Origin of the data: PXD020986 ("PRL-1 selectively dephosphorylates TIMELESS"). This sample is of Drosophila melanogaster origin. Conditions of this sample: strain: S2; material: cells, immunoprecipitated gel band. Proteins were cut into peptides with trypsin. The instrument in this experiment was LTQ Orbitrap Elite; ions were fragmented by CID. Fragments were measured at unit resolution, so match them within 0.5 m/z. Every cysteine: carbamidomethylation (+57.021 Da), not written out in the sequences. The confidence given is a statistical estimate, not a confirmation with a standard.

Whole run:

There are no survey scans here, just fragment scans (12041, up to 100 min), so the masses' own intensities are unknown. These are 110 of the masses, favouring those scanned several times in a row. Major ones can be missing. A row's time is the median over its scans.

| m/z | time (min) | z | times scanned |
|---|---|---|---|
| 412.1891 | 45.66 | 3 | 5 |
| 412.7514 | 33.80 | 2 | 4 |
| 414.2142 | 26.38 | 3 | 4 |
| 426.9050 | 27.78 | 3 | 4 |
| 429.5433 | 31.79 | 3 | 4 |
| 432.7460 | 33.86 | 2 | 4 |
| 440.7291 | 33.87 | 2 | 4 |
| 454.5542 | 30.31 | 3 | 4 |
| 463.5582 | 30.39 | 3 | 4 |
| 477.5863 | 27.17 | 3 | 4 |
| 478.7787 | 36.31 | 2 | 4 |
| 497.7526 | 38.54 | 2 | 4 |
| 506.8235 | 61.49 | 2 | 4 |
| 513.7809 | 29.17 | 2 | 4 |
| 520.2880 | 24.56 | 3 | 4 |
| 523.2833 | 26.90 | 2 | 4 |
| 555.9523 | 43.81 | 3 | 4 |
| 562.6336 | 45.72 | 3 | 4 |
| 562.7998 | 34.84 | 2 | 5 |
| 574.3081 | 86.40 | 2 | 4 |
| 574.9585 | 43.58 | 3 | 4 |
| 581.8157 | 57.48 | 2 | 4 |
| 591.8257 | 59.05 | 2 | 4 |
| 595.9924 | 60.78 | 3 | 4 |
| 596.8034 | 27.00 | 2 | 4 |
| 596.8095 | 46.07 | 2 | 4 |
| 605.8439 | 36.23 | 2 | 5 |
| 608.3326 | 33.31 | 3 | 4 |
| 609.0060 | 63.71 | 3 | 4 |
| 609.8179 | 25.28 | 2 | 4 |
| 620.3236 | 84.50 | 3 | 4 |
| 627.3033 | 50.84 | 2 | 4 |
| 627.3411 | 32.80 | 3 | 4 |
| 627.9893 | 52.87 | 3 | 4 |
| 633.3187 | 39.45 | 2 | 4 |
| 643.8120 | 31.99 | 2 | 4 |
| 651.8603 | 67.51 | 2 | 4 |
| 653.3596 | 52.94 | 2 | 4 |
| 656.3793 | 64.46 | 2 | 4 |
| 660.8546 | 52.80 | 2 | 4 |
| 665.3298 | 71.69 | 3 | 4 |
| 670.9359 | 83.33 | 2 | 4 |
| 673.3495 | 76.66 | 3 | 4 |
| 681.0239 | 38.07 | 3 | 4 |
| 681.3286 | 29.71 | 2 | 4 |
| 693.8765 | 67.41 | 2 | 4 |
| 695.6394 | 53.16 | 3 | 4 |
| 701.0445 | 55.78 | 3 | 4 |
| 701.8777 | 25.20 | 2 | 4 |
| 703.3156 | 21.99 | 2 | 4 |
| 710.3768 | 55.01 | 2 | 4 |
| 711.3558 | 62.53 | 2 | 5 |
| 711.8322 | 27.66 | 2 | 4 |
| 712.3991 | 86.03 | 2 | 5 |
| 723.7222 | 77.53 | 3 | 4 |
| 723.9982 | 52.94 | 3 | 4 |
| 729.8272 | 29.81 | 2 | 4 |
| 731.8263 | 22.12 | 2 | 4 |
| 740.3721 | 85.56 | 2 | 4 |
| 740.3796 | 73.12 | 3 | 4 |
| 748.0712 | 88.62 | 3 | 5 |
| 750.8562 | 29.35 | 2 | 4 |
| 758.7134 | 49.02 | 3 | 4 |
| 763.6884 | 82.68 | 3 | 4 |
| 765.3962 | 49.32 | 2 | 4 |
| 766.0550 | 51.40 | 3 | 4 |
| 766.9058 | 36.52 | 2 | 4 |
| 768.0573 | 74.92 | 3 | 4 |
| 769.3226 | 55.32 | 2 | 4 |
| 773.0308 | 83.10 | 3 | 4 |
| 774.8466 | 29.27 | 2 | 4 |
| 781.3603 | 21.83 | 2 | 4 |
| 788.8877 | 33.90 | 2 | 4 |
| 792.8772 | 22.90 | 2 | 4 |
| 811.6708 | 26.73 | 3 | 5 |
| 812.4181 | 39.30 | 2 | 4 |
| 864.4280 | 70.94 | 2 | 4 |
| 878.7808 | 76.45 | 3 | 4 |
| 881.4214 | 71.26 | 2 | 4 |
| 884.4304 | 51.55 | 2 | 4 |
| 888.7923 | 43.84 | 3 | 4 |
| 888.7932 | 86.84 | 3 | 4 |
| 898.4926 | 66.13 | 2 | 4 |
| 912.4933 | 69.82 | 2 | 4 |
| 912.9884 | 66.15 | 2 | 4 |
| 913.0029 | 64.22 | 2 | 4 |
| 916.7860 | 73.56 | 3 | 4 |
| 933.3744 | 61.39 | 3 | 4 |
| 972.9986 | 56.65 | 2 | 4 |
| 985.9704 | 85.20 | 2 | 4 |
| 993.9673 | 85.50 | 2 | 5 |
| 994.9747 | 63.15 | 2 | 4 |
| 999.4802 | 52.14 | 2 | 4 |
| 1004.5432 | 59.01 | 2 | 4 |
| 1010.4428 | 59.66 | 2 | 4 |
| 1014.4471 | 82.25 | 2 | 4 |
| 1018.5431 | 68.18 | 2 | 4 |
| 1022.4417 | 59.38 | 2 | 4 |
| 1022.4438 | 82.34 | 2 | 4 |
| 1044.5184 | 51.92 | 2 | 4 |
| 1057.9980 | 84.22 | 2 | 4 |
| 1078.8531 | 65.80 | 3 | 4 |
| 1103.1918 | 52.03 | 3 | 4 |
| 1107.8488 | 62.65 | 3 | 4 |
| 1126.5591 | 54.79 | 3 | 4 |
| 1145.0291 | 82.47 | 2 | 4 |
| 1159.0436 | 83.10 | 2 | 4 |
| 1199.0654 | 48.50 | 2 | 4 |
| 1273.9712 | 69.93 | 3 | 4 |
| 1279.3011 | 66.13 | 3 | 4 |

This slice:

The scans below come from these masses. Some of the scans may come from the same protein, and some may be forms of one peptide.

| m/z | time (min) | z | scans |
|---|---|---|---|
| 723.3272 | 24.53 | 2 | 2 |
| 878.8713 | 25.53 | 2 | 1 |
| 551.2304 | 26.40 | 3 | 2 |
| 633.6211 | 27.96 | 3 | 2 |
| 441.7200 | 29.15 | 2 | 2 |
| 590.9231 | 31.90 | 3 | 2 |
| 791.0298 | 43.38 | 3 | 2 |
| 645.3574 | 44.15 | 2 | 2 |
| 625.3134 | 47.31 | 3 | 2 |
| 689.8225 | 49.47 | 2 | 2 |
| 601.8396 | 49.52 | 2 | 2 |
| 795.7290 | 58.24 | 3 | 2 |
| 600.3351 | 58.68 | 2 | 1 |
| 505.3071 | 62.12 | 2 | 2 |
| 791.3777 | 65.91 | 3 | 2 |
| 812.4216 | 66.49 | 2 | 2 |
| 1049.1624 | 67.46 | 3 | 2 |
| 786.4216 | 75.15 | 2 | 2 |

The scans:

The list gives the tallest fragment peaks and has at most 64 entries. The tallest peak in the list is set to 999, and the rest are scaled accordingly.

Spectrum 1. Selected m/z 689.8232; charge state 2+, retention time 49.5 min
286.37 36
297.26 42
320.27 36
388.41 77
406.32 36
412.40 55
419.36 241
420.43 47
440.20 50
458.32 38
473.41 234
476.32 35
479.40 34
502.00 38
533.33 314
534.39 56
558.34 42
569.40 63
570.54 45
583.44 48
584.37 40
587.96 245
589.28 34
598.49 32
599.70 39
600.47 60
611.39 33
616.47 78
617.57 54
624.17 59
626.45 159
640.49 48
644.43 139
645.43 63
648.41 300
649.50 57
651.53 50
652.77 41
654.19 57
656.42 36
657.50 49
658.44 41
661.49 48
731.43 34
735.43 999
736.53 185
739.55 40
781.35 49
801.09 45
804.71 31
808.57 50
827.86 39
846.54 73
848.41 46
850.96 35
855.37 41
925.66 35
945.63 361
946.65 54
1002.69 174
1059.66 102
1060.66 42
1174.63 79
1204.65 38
Labelled peaks: 320.27 -> b3+, 406.32 -> a5+, 419.36 -> y3+, 420.43 -> y3+ iso1, 473.41 -> y8++, 533.33 -> y4+, 534.39 -> y4+ iso1, 587.96 -> y11++, 616.47 -> a7+, 626.45 -> b7-H2O+, 644.43 -> b7+, 645.43 -> b7+ iso1, 648.41 -> y5+, 649.50 -> y5+ iso1, 731.43 -> b8+, 735.43 -> y6+, 736.53 -> y6+ iso1, 846.54 -> b9+, 945.63 -> y8+, 946.65 -> y8+ iso1, 1002.69 -> y9+, 1059.66 -> y10+, 1060.66 -> y10+ iso1, 1174.63 -> y11+, 1204.65 -> b12+
Putative peptide: GFN[+0.9840]GGPISDNPFR [very high, 98%]
Protein: YLP motif-containing protein 1 (ZAP3, M9NGY4)

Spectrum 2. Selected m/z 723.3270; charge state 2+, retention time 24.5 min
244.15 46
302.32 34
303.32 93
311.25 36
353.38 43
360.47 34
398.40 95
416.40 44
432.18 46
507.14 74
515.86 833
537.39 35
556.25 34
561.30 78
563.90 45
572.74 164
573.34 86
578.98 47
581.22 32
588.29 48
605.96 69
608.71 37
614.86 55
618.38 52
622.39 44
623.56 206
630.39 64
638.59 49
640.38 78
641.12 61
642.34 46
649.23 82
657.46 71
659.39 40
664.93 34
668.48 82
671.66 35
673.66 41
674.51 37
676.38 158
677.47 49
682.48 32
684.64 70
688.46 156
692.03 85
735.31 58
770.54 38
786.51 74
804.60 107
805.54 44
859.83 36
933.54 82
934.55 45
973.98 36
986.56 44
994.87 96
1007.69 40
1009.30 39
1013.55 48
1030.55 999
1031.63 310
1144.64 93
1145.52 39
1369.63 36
Labelled peaks: 302.32 -> b3+, 303.32 -> y2+, 398.40 -> b4-H2O+, 416.40 -> b4+, 515.86 -> y8++, 561.30 -> y4+, 572.74 -> y9++, 623.56 -> y10++, 659.39 -> y5-NH3+, 676.38 -> y5+, 677.47 -> y5+ iso1, 770.54 -> b7+, 786.51 -> y6-H2O+, 804.60 -> y6+, 805.54 -> y6+ iso1, 933.54 -> y7+, 934.55 -> y7+ iso1, 986.56 -> a9+, 1013.55 -> y8-NH3+, 1030.55 -> y8+, 1031.63 -> y8+ iso1, 1144.64 -> y9+, 1145.52 -> y9+ iso1
Putative peptide: SITNPEQDEEQR [very high, 99%]
Protein: YLP motif-containing protein 1 (ZAP3, M9NGY4)

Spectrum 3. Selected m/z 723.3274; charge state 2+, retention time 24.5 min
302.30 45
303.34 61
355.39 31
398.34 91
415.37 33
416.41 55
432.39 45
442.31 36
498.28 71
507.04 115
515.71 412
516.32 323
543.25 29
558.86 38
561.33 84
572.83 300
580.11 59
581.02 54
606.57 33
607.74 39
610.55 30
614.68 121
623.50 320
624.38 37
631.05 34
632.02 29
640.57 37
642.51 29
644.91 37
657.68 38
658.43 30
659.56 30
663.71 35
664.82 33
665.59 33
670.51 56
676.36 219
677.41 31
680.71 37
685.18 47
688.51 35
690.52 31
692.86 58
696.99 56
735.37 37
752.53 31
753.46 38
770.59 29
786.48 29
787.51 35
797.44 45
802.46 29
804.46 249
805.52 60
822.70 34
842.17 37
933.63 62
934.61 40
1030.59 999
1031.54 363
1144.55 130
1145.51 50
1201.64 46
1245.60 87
The same precursor as scan 2 and at about the same time. Shared peaks include scan 2's y5+, y6+, y7+, y8+, y8++, y9+, y9++ and y10++.
Labelled peaks: 302.30 -> b3+, 303.34 -> y2+, 398.34 -> b4-H2O+, 415.37 -> y3-NH3+, 416.41 -> b4+, 432.39 -> y3+, 507.04 -> y8-H2O++, 515.71 -> y8++, 561.33 -> y4+, 572.83 -> y9++, 623.50 -> y10++, 642.51 -> b6+, 658.43 -> y5-H2O+, 676.36 -> y5+, 677.41 -> y5+ iso1, 752.53 -> b7-H2O+, 753.46 -> b7-NH3+, 770.59 -> b7+, 786.48 -> y6-H2O+, 787.51 -> y6-NH3+, 804.46 -> y6+, 805.52 -> y6+ iso1, 933.63 -> y7+, 934.61 -> y7+ iso1, 1030.59 -> y8+, 1031.54 -> y8+ iso1, 1144.55 -> y9+, 1145.51 -> y9+ iso1, 1245.60 -> y10+
Putative peptide: SITNPEQDEEQR [very high, 99%]
Protein: YLP motif-containing protein 1 (ZAP3, M9NGY4)

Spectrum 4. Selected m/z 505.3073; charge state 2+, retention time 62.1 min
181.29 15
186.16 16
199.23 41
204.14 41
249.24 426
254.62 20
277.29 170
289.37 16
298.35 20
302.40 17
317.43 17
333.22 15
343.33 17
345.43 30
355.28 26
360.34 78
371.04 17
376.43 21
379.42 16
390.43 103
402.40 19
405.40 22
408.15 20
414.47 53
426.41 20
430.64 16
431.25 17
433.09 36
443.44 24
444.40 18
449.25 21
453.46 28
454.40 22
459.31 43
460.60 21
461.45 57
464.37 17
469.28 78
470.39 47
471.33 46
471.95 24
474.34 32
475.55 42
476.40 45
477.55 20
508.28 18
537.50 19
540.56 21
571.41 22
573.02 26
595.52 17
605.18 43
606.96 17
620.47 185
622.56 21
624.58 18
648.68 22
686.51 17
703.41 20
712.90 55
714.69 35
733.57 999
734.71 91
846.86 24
Labelled peaks: 204.14 -> y2+, 249.24 -> a2+, 277.29 -> b2+, 360.34 -> y4+, 390.43 -> b3+, 620.47 -> y6+, 733.57 -> y7+, 734.71 -> y7+ iso1
Putative peptide: YILLFGVGK [very high, 99%]
Protein: Mediator of RNA polymerase II transcription subunit 12 (kto, Q9VW47)

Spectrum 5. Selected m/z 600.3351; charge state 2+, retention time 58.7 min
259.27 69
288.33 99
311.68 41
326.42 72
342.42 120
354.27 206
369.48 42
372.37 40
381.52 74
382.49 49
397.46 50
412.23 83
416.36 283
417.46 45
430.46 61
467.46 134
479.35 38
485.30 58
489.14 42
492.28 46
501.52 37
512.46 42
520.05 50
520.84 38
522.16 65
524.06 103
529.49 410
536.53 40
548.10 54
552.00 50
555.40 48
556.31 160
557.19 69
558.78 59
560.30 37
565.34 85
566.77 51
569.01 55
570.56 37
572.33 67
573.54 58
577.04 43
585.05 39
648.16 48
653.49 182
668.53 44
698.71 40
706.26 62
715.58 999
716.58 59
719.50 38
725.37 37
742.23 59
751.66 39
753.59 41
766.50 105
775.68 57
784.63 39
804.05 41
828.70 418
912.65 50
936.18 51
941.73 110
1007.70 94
Labelled peaks: 259.27 -> b2+, 288.33 -> y2+, 354.27 -> b3-H2O+, 372.37 -> b3+, 416.36 -> y3+, 417.46 -> y3+ iso1, 467.46 -> b4-H2O+, 485.30 -> b4+, 512.46 -> y4-NH3+, 529.49 -> y4+, 653.49 -> b6-H2O+, 715.58 -> y6+, 716.58 -> y6+ iso1, 766.50 -> b7-H2O+, 784.63 -> b7+, 828.70 -> y7+, 912.65 -> b8+, 941.73 -> y8+, 1007.70 -> b9-H2O+
Putative peptide: EEILDALQLR [very high, 99%]
Protein: Mediator of RNA polymerase II transcription subunit 12 (kto, Q9VW47)

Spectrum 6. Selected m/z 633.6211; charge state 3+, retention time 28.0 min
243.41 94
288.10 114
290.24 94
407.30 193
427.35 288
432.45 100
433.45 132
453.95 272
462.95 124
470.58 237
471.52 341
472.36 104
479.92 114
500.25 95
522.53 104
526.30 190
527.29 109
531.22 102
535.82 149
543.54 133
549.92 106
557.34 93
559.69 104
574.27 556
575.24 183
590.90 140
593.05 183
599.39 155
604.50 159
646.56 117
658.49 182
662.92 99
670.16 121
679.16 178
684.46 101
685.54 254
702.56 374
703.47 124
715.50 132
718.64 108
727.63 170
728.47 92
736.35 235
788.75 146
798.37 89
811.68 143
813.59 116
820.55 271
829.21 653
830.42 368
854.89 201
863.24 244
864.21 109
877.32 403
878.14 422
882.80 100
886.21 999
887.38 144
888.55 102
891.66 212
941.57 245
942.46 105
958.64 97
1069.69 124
Labelled peaks: 243.41 -> b2+, 290.24 -> y2+, 427.35 -> y3+, 471.52 -> b8++, 479.92 -> y7++, 543.54 -> b4+, 557.34 -> y4-NH3+, 574.27 -> y4+, 575.24 -> y4+ iso1, 593.05 -> y9++, 599.39 -> b10++, 658.49 -> b5+, 679.16 -> y11++, 684.46 -> y5-H2O+, 702.56 -> y5+, 703.47 -> y5+ iso1, 715.50 -> b6+, 829.21 -> y13++, 863.24 -> b14++, 886.21 -> y14++, 941.57 -> b8+, 942.46 -> b8+ iso1, 958.64 -> y7+, 1069.69 -> b9+
Putative peptide: KNWNDGPEQQQFHDR [very high, 99%]
Protein: YLP motif-containing protein 1 (ZAP3, M9NGY4)

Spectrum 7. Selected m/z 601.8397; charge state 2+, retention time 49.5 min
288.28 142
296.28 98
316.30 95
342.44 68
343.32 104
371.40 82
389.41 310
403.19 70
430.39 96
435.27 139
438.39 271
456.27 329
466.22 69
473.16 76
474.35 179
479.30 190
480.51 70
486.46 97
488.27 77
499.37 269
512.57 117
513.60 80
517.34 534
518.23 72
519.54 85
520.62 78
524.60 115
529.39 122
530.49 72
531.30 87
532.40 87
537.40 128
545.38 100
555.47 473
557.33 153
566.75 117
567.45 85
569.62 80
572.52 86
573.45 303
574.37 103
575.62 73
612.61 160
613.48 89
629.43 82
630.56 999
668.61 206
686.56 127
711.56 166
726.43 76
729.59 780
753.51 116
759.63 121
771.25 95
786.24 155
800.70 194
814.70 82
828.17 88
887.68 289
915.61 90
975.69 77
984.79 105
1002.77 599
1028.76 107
Labelled peaks: 288.28 -> a3+ or y2+, 316.30 -> b3+, 371.40 -> y3-H2O+, 389.41 -> y3+, 403.19 -> b4+, 456.27 -> b5-H2O+, 474.35 -> b5+, 517.34 -> y4+, 518.23 -> y4+ iso1, 555.47 -> b6-H2O+, 573.45 -> b6+, 574.37 -> b6+ iso1, 630.56 -> y5+, 668.61 -> b7-H2O+, 686.56 -> b7+, 711.56 -> y6-H2O+, 729.59 -> y6+, 800.70 -> y7+, 814.70 -> b8+, 887.68 -> y8+, 915.61 -> b9+, 1002.77 -> y9+, 1028.76 -> b10+
Putative peptide: SIDSAVLQTIR [very high, 99%]
Protein: Enhancer of mRNA-decapping protein 4 homolog (Ge-1, Q9VKK1)

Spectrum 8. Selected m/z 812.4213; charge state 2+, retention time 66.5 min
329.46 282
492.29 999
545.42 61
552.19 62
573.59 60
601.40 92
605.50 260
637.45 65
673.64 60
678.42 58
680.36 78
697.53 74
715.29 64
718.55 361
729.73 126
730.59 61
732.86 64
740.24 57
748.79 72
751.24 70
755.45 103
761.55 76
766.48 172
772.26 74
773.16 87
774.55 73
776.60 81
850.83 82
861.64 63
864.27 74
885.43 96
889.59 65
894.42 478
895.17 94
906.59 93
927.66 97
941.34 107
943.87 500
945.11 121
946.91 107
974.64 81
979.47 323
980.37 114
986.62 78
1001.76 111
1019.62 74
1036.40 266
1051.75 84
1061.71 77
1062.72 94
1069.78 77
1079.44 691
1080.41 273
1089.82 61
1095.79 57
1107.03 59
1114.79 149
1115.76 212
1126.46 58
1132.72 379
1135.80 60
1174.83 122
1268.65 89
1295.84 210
Labelled peaks: 329.46 -> y3+, 492.29 -> y4+, 545.42 -> b5-H2O+, 605.50 -> y5+, 678.42 -> b6+, 718.55 -> y6+, 889.59 -> b8-NH3+, 906.59 -> b8+, 1019.62 -> b9+, 1061.71 -> y9+, 1114.79 -> b10-H2O+, 1115.76 -> b10-NH3+, 1132.72 -> b10+, 1174.83 -> y10+, 1295.84 -> b11+
Putative peptide: NTFSLDEVLLYPGR [very high, 99%]
Protein: YLP motif-containing protein 1 (ZAP3, M9NGY4)

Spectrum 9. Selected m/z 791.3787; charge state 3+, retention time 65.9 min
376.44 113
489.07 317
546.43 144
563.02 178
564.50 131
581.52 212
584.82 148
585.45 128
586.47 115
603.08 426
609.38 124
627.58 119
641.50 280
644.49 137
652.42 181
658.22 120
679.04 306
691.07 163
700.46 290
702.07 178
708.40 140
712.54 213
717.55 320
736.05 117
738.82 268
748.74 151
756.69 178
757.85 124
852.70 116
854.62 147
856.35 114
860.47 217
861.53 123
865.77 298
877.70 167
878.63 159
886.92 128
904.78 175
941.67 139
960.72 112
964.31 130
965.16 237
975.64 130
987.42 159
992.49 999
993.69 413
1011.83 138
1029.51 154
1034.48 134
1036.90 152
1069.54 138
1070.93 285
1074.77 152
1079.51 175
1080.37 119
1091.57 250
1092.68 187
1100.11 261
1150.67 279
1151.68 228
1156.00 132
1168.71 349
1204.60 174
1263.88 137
Labelled peaks: 489.07 -> y4+, 546.43 -> y9++, 584.82 -> b10++, 603.08 -> y10++, 641.50 -> b11++, 644.49 -> b6+, 652.42 -> y11++, 691.07 -> b12++, 717.55 -> y6+, 748.74 -> b13++, 860.47 -> y7-NH3+, 861.53 -> y7-NH3+ iso1, 992.49 -> y8+, 993.69 -> y8+ iso1, 1069.54 -> b9+, 1079.51 -> y18++, 1091.57 -> y9+, 1092.68 -> y9+ iso1, 1168.71 -> b10+, 1204.60 -> y10+
Putative peptide: TLSDNLYDFVIVDCNNNSLR [very high, 99%]
Protein: YLP motif-containing protein 1 (ZAP3, M9NGY4)

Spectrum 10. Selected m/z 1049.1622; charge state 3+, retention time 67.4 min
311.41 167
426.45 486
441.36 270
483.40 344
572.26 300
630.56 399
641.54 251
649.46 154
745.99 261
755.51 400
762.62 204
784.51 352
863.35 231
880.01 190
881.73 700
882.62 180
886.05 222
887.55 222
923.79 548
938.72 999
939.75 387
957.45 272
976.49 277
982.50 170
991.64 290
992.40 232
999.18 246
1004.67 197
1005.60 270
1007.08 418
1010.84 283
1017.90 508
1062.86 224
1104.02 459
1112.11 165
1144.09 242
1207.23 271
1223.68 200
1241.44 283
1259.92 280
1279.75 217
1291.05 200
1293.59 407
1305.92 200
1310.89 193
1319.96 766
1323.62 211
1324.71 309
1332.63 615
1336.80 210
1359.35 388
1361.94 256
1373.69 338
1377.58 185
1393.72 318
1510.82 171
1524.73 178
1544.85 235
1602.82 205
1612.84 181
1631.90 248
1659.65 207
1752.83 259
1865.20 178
Labelled peaks: 311.41 -> y3-H2O+, 426.45 -> y4+, 441.36 -> y9++, 483.40 -> y5+, 630.56 -> y6+, 641.54 -> y13++, 755.51 -> y15++, 762.62 -> b14++, 784.51 -> y8+, 881.73 -> y9+, 882.62 -> y9+ iso1, 887.55 -> b8-H2O+, 938.72 -> y10+, 939.75 -> y10+ iso1, 1004.67 -> b9+, 1062.86 -> y21-H2O++, 1291.05 -> y25++, 1865.20 -> b17+
Putative peptide: FDVFGPNQVSGNNFIDLDNNGPPGFGPPGR [high, 90%]
Protein: YLP motif-containing protein 1 (ZAP3, M9NGY4)

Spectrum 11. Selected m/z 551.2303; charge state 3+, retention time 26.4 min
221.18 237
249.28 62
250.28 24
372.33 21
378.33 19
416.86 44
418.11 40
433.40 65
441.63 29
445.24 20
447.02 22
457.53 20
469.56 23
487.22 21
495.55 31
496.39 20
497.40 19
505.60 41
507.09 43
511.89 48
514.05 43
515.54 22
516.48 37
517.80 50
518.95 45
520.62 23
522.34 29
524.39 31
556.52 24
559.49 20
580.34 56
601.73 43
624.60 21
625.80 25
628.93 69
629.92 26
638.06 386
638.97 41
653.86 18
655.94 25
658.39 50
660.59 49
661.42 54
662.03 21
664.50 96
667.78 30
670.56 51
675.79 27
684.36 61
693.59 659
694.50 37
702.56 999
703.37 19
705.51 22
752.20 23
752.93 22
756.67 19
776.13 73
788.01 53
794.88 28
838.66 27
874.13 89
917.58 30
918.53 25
Labelled peaks: 221.18 -> a2+, 249.28 -> b2+, 378.33 -> b3+, 433.40 -> y4+, 638.06 -> y11++, 693.59 -> y12-H2O++, 702.56 -> y12++, 917.58 -> y8+
Putative peptide: TFEYGHSSYM[+15.9949]GSNR [very high, 99%]
Protein: YLP motif-containing protein 1 (ZAP3, M9NGY4)

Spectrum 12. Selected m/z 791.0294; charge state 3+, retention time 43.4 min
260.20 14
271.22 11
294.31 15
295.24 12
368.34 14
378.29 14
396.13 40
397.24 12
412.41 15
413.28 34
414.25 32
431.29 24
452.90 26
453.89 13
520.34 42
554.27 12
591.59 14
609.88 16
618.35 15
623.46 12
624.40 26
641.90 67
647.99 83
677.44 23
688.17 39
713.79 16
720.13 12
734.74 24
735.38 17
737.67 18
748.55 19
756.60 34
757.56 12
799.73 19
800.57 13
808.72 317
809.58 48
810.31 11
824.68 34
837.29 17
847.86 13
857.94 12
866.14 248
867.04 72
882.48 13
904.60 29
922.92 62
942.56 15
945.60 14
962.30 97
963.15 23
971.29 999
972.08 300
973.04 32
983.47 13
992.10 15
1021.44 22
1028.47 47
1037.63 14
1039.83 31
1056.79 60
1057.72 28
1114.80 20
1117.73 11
Labelled peaks: 413.28 -> b5-H2O+, 431.29 -> b5+, 452.90 -> y7++, 520.34 -> y4+, 624.40 -> b7-NH3+, 647.99 -> y18+++, 688.17 -> y12++, 808.72 -> y15++, 866.14 -> y16++, 904.60 -> y7+, 962.30 -> y18-H2O++, 971.29 -> y18++, 1039.83 -> b21++, 1056.79 -> y20++
Putative peptide: SGDGNPIDGPSGSNPDDRIPEFK [high, 90%]
Protein: YLP motif-containing protein 1 (ZAP3, M9NGY4)

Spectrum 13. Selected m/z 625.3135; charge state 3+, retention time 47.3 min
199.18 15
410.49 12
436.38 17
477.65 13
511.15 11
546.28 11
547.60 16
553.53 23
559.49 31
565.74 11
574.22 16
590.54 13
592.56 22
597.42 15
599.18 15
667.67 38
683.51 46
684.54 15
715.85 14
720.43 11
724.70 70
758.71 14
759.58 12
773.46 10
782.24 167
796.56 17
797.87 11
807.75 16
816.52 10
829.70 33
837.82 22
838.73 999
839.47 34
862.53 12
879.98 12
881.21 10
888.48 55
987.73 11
Labelled peaks: 592.56 -> y14+++, 667.67 -> y10++, 724.70 -> y11++, 782.24 -> y12++, 838.73 -> y13++
Putative peptide: VVLDNWCQTPTHYIK [very high, 99%]
Protein: YLP motif-containing protein 1 (ZAP3, M9NGY4)

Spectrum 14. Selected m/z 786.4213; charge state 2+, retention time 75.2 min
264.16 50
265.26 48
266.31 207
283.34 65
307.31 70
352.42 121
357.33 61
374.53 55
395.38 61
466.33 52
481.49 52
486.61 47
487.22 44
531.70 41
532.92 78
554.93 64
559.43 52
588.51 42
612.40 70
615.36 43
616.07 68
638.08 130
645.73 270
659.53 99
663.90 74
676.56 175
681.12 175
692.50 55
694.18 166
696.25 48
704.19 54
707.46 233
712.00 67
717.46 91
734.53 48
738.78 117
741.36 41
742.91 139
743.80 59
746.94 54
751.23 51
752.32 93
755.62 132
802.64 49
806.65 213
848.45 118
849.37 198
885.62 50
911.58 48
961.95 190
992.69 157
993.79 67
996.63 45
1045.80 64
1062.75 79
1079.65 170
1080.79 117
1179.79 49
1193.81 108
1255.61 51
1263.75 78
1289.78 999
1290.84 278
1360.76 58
Labelled peaks: 266.31 -> b3-NH3+, 283.34 -> b3+, 352.42 -> a4+, 357.33 -> y4-NH3+, 645.73 -> y11++, 681.12 -> y12++, 707.46 -> y6+, 806.65 -> y7+, 848.45 -> b8-NH3+, 992.69 -> y8+, 993.79 -> y8+ iso1, 1079.65 -> y9+, 1080.79 -> y9+ iso1, 1255.61 -> b11+, 1289.78 -> y11+, 1290.84 -> y11+ iso1, 1360.76 -> y12+
Putative peptide: NPAPLSWVWFGAVK [very high, 99%]
Protein: Mediator of RNA polymerase II transcription subunit 12 (kto, Q9VW47)

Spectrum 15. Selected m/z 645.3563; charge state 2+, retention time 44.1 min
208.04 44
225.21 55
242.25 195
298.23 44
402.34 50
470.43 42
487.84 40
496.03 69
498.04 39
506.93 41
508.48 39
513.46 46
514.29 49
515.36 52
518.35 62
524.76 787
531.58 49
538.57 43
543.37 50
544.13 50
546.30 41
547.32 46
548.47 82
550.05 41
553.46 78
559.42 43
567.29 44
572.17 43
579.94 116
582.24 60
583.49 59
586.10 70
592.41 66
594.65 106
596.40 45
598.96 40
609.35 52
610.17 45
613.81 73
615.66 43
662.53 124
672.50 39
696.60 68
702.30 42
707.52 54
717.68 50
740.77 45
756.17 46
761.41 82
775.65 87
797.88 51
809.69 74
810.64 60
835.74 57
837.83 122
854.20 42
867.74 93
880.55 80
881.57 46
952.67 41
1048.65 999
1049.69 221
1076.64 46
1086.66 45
Labelled peaks: 225.21 -> b2-NH3+, 242.25 -> b2+, 524.76 -> y10++, 579.94 -> y11-H2O++, 594.65 -> b6+, 696.60 -> y6+, 809.69 -> y7+, 867.74 -> b9+, 880.55 -> y8+, 881.57 -> y8+ iso1, 1048.65 -> y10+, 1049.69 -> y10+ iso1
Putative peptide: IQPAALESGYLK [very high, 99%]
Protein: Enhancer of mRNA-decapping protein 4 homolog (Ge-1, Q9VKK1)

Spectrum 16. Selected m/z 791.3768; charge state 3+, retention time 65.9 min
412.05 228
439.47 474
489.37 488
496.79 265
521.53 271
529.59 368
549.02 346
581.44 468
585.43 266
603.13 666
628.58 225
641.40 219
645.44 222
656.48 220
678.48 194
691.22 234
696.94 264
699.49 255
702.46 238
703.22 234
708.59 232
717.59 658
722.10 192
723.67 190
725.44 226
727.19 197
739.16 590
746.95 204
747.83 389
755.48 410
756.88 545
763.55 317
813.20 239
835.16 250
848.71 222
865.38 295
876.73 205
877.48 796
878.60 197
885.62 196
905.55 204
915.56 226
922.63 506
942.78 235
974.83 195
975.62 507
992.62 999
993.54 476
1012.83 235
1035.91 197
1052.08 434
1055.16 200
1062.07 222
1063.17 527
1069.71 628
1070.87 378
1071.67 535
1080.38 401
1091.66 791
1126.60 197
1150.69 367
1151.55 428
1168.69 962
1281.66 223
Same precursor as scan 9 and at about the same time. Shared peaks include that scan's b10+, b11++, b12++, y4+, y6+, y8+, y9+ and y10++.
Labelled peaks: 439.47 -> y7++, 489.37 -> y4+, 603.13 -> y10++, 641.40 -> b11++, 691.22 -> b12++, 699.49 -> y6-H2O+, 717.59 -> y6+, 865.38 -> y14++, 876.73 -> b15-H2O++, 877.48 -> y7+, 878.60 -> y7+ iso1, 885.62 -> b15++, 905.55 -> b8-NH3+, 922.63 -> b8+, 942.78 -> b16++, 992.62 -> y8+, 993.54 -> y8+ iso1, 1069.71 -> b9+, 1070.87 -> b9+ iso1, 1091.66 -> y9+, 1168.69 -> b10+, 1281.66 -> b11+
Putative peptide: TLSDNLYDFVIVDCNNNSLR [very high, 99%]
Protein: YLP motif-containing protein 1 (ZAP3, M9NGY4)

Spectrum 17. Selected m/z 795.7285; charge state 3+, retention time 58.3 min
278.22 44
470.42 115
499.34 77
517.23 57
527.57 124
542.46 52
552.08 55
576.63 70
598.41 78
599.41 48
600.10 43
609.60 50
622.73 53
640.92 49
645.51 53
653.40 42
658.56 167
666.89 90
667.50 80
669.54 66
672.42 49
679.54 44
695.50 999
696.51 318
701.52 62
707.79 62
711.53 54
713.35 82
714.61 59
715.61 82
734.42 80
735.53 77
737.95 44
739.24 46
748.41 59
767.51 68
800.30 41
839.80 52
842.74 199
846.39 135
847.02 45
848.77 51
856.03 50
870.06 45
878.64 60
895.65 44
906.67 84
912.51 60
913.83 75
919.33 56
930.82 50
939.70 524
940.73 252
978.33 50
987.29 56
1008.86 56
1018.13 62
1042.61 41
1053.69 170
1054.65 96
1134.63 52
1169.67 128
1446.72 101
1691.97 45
Labelled peaks: 470.42 -> y8++, 499.34 -> y4+, 527.57 -> y9++, 542.46 -> b4+, 598.41 -> y5+, 666.89 -> b11++, 695.50 -> y6+, 696.51 -> y6+ iso1, 713.35 -> b6+, 767.51 -> b7-NH3+, 842.74 -> y7+, 912.51 -> b8+, 939.70 -> y8+, 940.73 -> y8+ iso1, 1053.69 -> y9+, 1054.65 -> y9+ iso1, 1169.67 -> b10+, 1446.72 -> b12+
Putative peptide: IWNQGNAQEQYNPFPVNPLR [very high, 99%]
Protein: YLP motif-containing protein 1 (ZAP3, M9NGY4)

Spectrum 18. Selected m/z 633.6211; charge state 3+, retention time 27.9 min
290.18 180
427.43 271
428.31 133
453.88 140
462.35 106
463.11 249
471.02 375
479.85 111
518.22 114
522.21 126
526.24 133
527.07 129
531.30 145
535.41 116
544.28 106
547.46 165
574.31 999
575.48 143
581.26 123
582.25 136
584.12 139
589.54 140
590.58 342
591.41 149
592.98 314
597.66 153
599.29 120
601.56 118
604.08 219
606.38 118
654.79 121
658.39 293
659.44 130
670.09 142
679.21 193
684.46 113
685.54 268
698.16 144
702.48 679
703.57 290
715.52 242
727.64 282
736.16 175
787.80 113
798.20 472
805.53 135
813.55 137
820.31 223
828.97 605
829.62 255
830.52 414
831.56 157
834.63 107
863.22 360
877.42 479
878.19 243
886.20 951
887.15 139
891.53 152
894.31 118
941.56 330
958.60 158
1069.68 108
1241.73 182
The same precursor as scan 6 and at about the same time. The peaks in common include scan 6's y4+, y5+, y7+, y7++, y9++, y11++, y13++ and y14++.
Labelled peaks: 290.18 -> y2+, 427.43 -> y3+, 462.35 -> b8-H2O++, 471.02 -> y7-H2O++ or b8++, 479.85 -> y7++, 535.41 -> b9++ or y8-H2O++, 544.28 -> y8++, 574.31 -> y4+, 575.48 -> y4+ iso1, 590.58 -> b10-H2O++, 592.98 -> y9++, 658.39 -> b5+, 659.44 -> b5+ iso1, 679.21 -> y11++, 684.46 -> y5-H2O+, 702.48 -> y5+, 703.57 -> y5+ iso1, 715.52 -> b6+, 736.16 -> y12++, 805.53 -> b13++, 828.97 -> y13++, 830.52 -> y6+, 831.56 -> y6+ iso1, 863.22 -> b14++, 886.20 -> y14++, 941.56 -> b8+, 958.60 -> y7+, 1069.68 -> b9+, 1241.73 -> y10+
Putative peptide: KNWNDGPEQQQFHDR [very high, 99%]
Protein: YLP motif-containing protein 1 (ZAP3, M9NGY4)

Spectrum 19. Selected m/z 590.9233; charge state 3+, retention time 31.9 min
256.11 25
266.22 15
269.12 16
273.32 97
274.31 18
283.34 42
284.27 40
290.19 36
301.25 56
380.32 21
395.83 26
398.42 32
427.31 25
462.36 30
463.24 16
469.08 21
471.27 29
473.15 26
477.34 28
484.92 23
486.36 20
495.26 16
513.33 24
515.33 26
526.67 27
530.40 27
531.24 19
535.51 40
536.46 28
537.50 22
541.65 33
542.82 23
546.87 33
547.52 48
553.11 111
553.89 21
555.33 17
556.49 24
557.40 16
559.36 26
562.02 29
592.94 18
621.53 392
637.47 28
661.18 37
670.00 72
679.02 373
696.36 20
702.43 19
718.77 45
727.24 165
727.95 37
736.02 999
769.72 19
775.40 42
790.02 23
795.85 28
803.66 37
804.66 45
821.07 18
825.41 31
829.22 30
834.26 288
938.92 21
Compared with scan 6, the neutral mass is about 128.09 Da lighter. The peaks in common include that scan's y2+, y3+ and y11++.
Labelled peaks: 273.32 -> a2+ or y2-NH3+, 290.19 -> y2+, 301.25 -> b2+, 427.31 -> y3+, 553.11 -> y13+++, 621.53 -> y10++, 679.02 -> y11++, 727.24 -> y12-H2O++ or y12-NH3++, 736.02 -> y12++
Putative peptide: NWNDGPEQQQFHDR [very high, 99%]
Protein: YLP motif-containing protein 1 (ZAP3, M9NGY4)

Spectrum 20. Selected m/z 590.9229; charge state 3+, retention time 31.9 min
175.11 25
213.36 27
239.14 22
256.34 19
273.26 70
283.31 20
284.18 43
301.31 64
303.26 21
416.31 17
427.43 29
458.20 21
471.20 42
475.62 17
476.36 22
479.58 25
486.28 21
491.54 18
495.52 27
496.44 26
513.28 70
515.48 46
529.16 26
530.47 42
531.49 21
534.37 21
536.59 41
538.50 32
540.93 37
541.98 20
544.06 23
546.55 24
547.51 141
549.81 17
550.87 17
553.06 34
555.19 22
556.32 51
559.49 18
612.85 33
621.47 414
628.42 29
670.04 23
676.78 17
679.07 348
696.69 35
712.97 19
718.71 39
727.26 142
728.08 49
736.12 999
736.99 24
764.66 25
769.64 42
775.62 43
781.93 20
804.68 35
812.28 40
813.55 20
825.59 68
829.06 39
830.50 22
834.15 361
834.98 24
Same precursor as scan 19 and at about the same time. The peaks in common include that scan's y10++, y11++ and y12++.
Labelled peaks: 175.11 -> y1+, 621.47 -> y10++, 679.07 -> y11++, 727.26 -> y12-NH3++ or y12-H2O++, 736.12 -> y12++, 829.06 -> y13++, 830.50 -> y6+
Putative peptide: NWNDGPEQQQFHDR [very high, 99%]
Protein: YLP motif-containing protein 1 (ZAP3, M9NGY4)

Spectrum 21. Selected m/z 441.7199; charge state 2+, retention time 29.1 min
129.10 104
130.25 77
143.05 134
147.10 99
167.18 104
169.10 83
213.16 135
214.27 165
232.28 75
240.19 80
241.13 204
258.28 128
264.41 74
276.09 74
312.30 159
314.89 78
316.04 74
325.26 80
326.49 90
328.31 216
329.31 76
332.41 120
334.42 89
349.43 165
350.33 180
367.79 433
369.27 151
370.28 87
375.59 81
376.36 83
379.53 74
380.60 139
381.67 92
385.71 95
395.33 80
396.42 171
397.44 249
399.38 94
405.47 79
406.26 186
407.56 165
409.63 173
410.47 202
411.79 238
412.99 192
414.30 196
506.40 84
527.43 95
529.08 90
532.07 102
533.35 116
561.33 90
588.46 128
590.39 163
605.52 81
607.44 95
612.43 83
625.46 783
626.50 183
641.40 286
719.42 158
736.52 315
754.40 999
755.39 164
Labelled peaks: no assignments
Putative peptide: unassigned

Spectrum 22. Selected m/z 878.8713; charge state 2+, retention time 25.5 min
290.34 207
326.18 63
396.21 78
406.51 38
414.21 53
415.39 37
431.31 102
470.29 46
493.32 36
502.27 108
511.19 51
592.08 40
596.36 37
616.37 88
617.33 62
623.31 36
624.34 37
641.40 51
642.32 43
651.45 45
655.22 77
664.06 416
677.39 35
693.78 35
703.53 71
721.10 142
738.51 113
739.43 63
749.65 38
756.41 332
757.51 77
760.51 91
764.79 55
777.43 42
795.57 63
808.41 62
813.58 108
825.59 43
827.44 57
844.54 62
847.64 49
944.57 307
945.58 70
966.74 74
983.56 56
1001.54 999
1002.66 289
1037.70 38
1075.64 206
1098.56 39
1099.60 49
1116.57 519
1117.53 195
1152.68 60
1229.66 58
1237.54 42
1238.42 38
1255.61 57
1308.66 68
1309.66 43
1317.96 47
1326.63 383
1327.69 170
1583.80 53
Relative to scan 12, this peptide measures about 614.34 Da lighter. Shared peaks include scan 12's b5+. Shifted by that mass, divided by the ion's charge: that scan's y7+ to 290.34 (y2+ here), y18++ to 664.06 (y13++ here), y20++ to 749.65 (y15++ here).
Labelled peaks: 290.34 -> y2+, 414.21 -> b5-NH3+, 431.31 -> b5+, 502.27 -> y4+, 511.19 -> b6-NH3+, 616.37 -> y5+, 623.31 -> b7-H2O+, 624.34 -> b7-NH3+, 641.40 -> b7+, 664.06 -> y13++, 703.53 -> y6+, 721.10 -> y14++, 738.51 -> b8-H2O+, 749.65 -> y15++, 756.41 -> b8+, 757.51 -> b8+ iso1, 760.51 -> y7+, 795.57 -> b9-H2O+, 813.58 -> b9+, 847.64 -> y8+, 944.57 -> y9+, 945.58 -> y9+ iso1, 983.56 -> y10-H2O+, 1001.54 -> y10+, 1002.66 -> y10+ iso1, 1098.56 -> y11-H2O+, 1099.60 -> y11-NH3+, 1116.57 -> y11+, 1117.53 -> y11+ iso1, 1229.66 -> y12+, 1237.54 -> b14-H2O+, 1238.42 -> b14-H2O+ iso1, 1255.61 -> b14+, 1308.66 -> y13-H2O+, 1326.63 -> y13+, 1327.69 -> y13+ iso1
Putative peptide: SGDGNPIDGPSGSNPDDR [very high, 99%]
Protein: YLP motif-containing protein 1 (ZAP3, M9NGY4)

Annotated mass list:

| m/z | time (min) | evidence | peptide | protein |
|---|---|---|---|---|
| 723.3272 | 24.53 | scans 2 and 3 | SITNPEQDEEQR | ZAP3 |
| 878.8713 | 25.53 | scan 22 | SGDGNPIDGPSGSNPDDR | ZAP3 |
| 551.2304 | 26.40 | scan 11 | TFEYGHSSYM[+15.9949]GSNR | ZAP3 |
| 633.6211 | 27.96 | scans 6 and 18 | KNWNDGPEQQQFHDR | ZAP3 |
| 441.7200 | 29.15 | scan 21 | unassigned | - |
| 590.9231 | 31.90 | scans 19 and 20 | NWNDGPEQQQFHDR | ZAP3 |
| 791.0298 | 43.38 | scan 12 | SGDGNPIDGPSGSNPDDRIPEFK | ZAP3 |
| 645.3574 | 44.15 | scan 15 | IQPAALESGYLK | Ge-1 |
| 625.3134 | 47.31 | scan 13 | VVLDNWCQTPTHYIK | ZAP3 |
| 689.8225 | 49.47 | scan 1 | GFN[+0.9840]GGPISDNPFR | ZAP3 |
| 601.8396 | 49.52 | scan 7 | SIDSAVLQTIR | Ge-1 |
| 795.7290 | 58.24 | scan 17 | IWNQGNAQEQYNPFPVNPLR | ZAP3 |
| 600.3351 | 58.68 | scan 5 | EEILDALQLR | kto |
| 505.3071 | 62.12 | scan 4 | YILLFGVGK | kto |
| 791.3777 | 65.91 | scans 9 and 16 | TLSDNLYDFVIVDCNNNSLR | ZAP3 |
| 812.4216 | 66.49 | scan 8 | NTFSLDEVLLYPGR | ZAP3 |
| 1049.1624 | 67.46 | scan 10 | FDVFGPNQVSGNNFIDLDNNGPPGFGPPGR | ZAP3 |
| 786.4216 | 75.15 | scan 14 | NPAPLSWVWFGAVK | kto |

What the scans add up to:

- Scans 1, 2, 3, 6, 8, 9, 10, 11, 12, 13, 16, 17, 18, 19, 20 and 22: 12 peptides of YLP motif-containing protein 1 (ZAP3, M9NGY4). These scans cover residues 1047-1076, 1187-1199, 1248-1262, 1294-1316, 1320-1333, 1405-1416, 1469-1488, 1538-1551, 1643-1662 and 1705-1719 of its 1885 residues.
- Scans 4, 5 and 14: 3 peptides of Mediator of RNA polymerase II transcription subunit 12 (kto, Q9VW47). These scans cover residues 853-861, 1679-1688 and 1831-1844 of its 2531 residues.
- Scans 7 and 15: 2 peptides of Enhancer of mRNA-decapping protein 4 homolog (Ge-1, Q9VKK1). These scans cover residues 296-307 and 687-697 of its 1354 residues.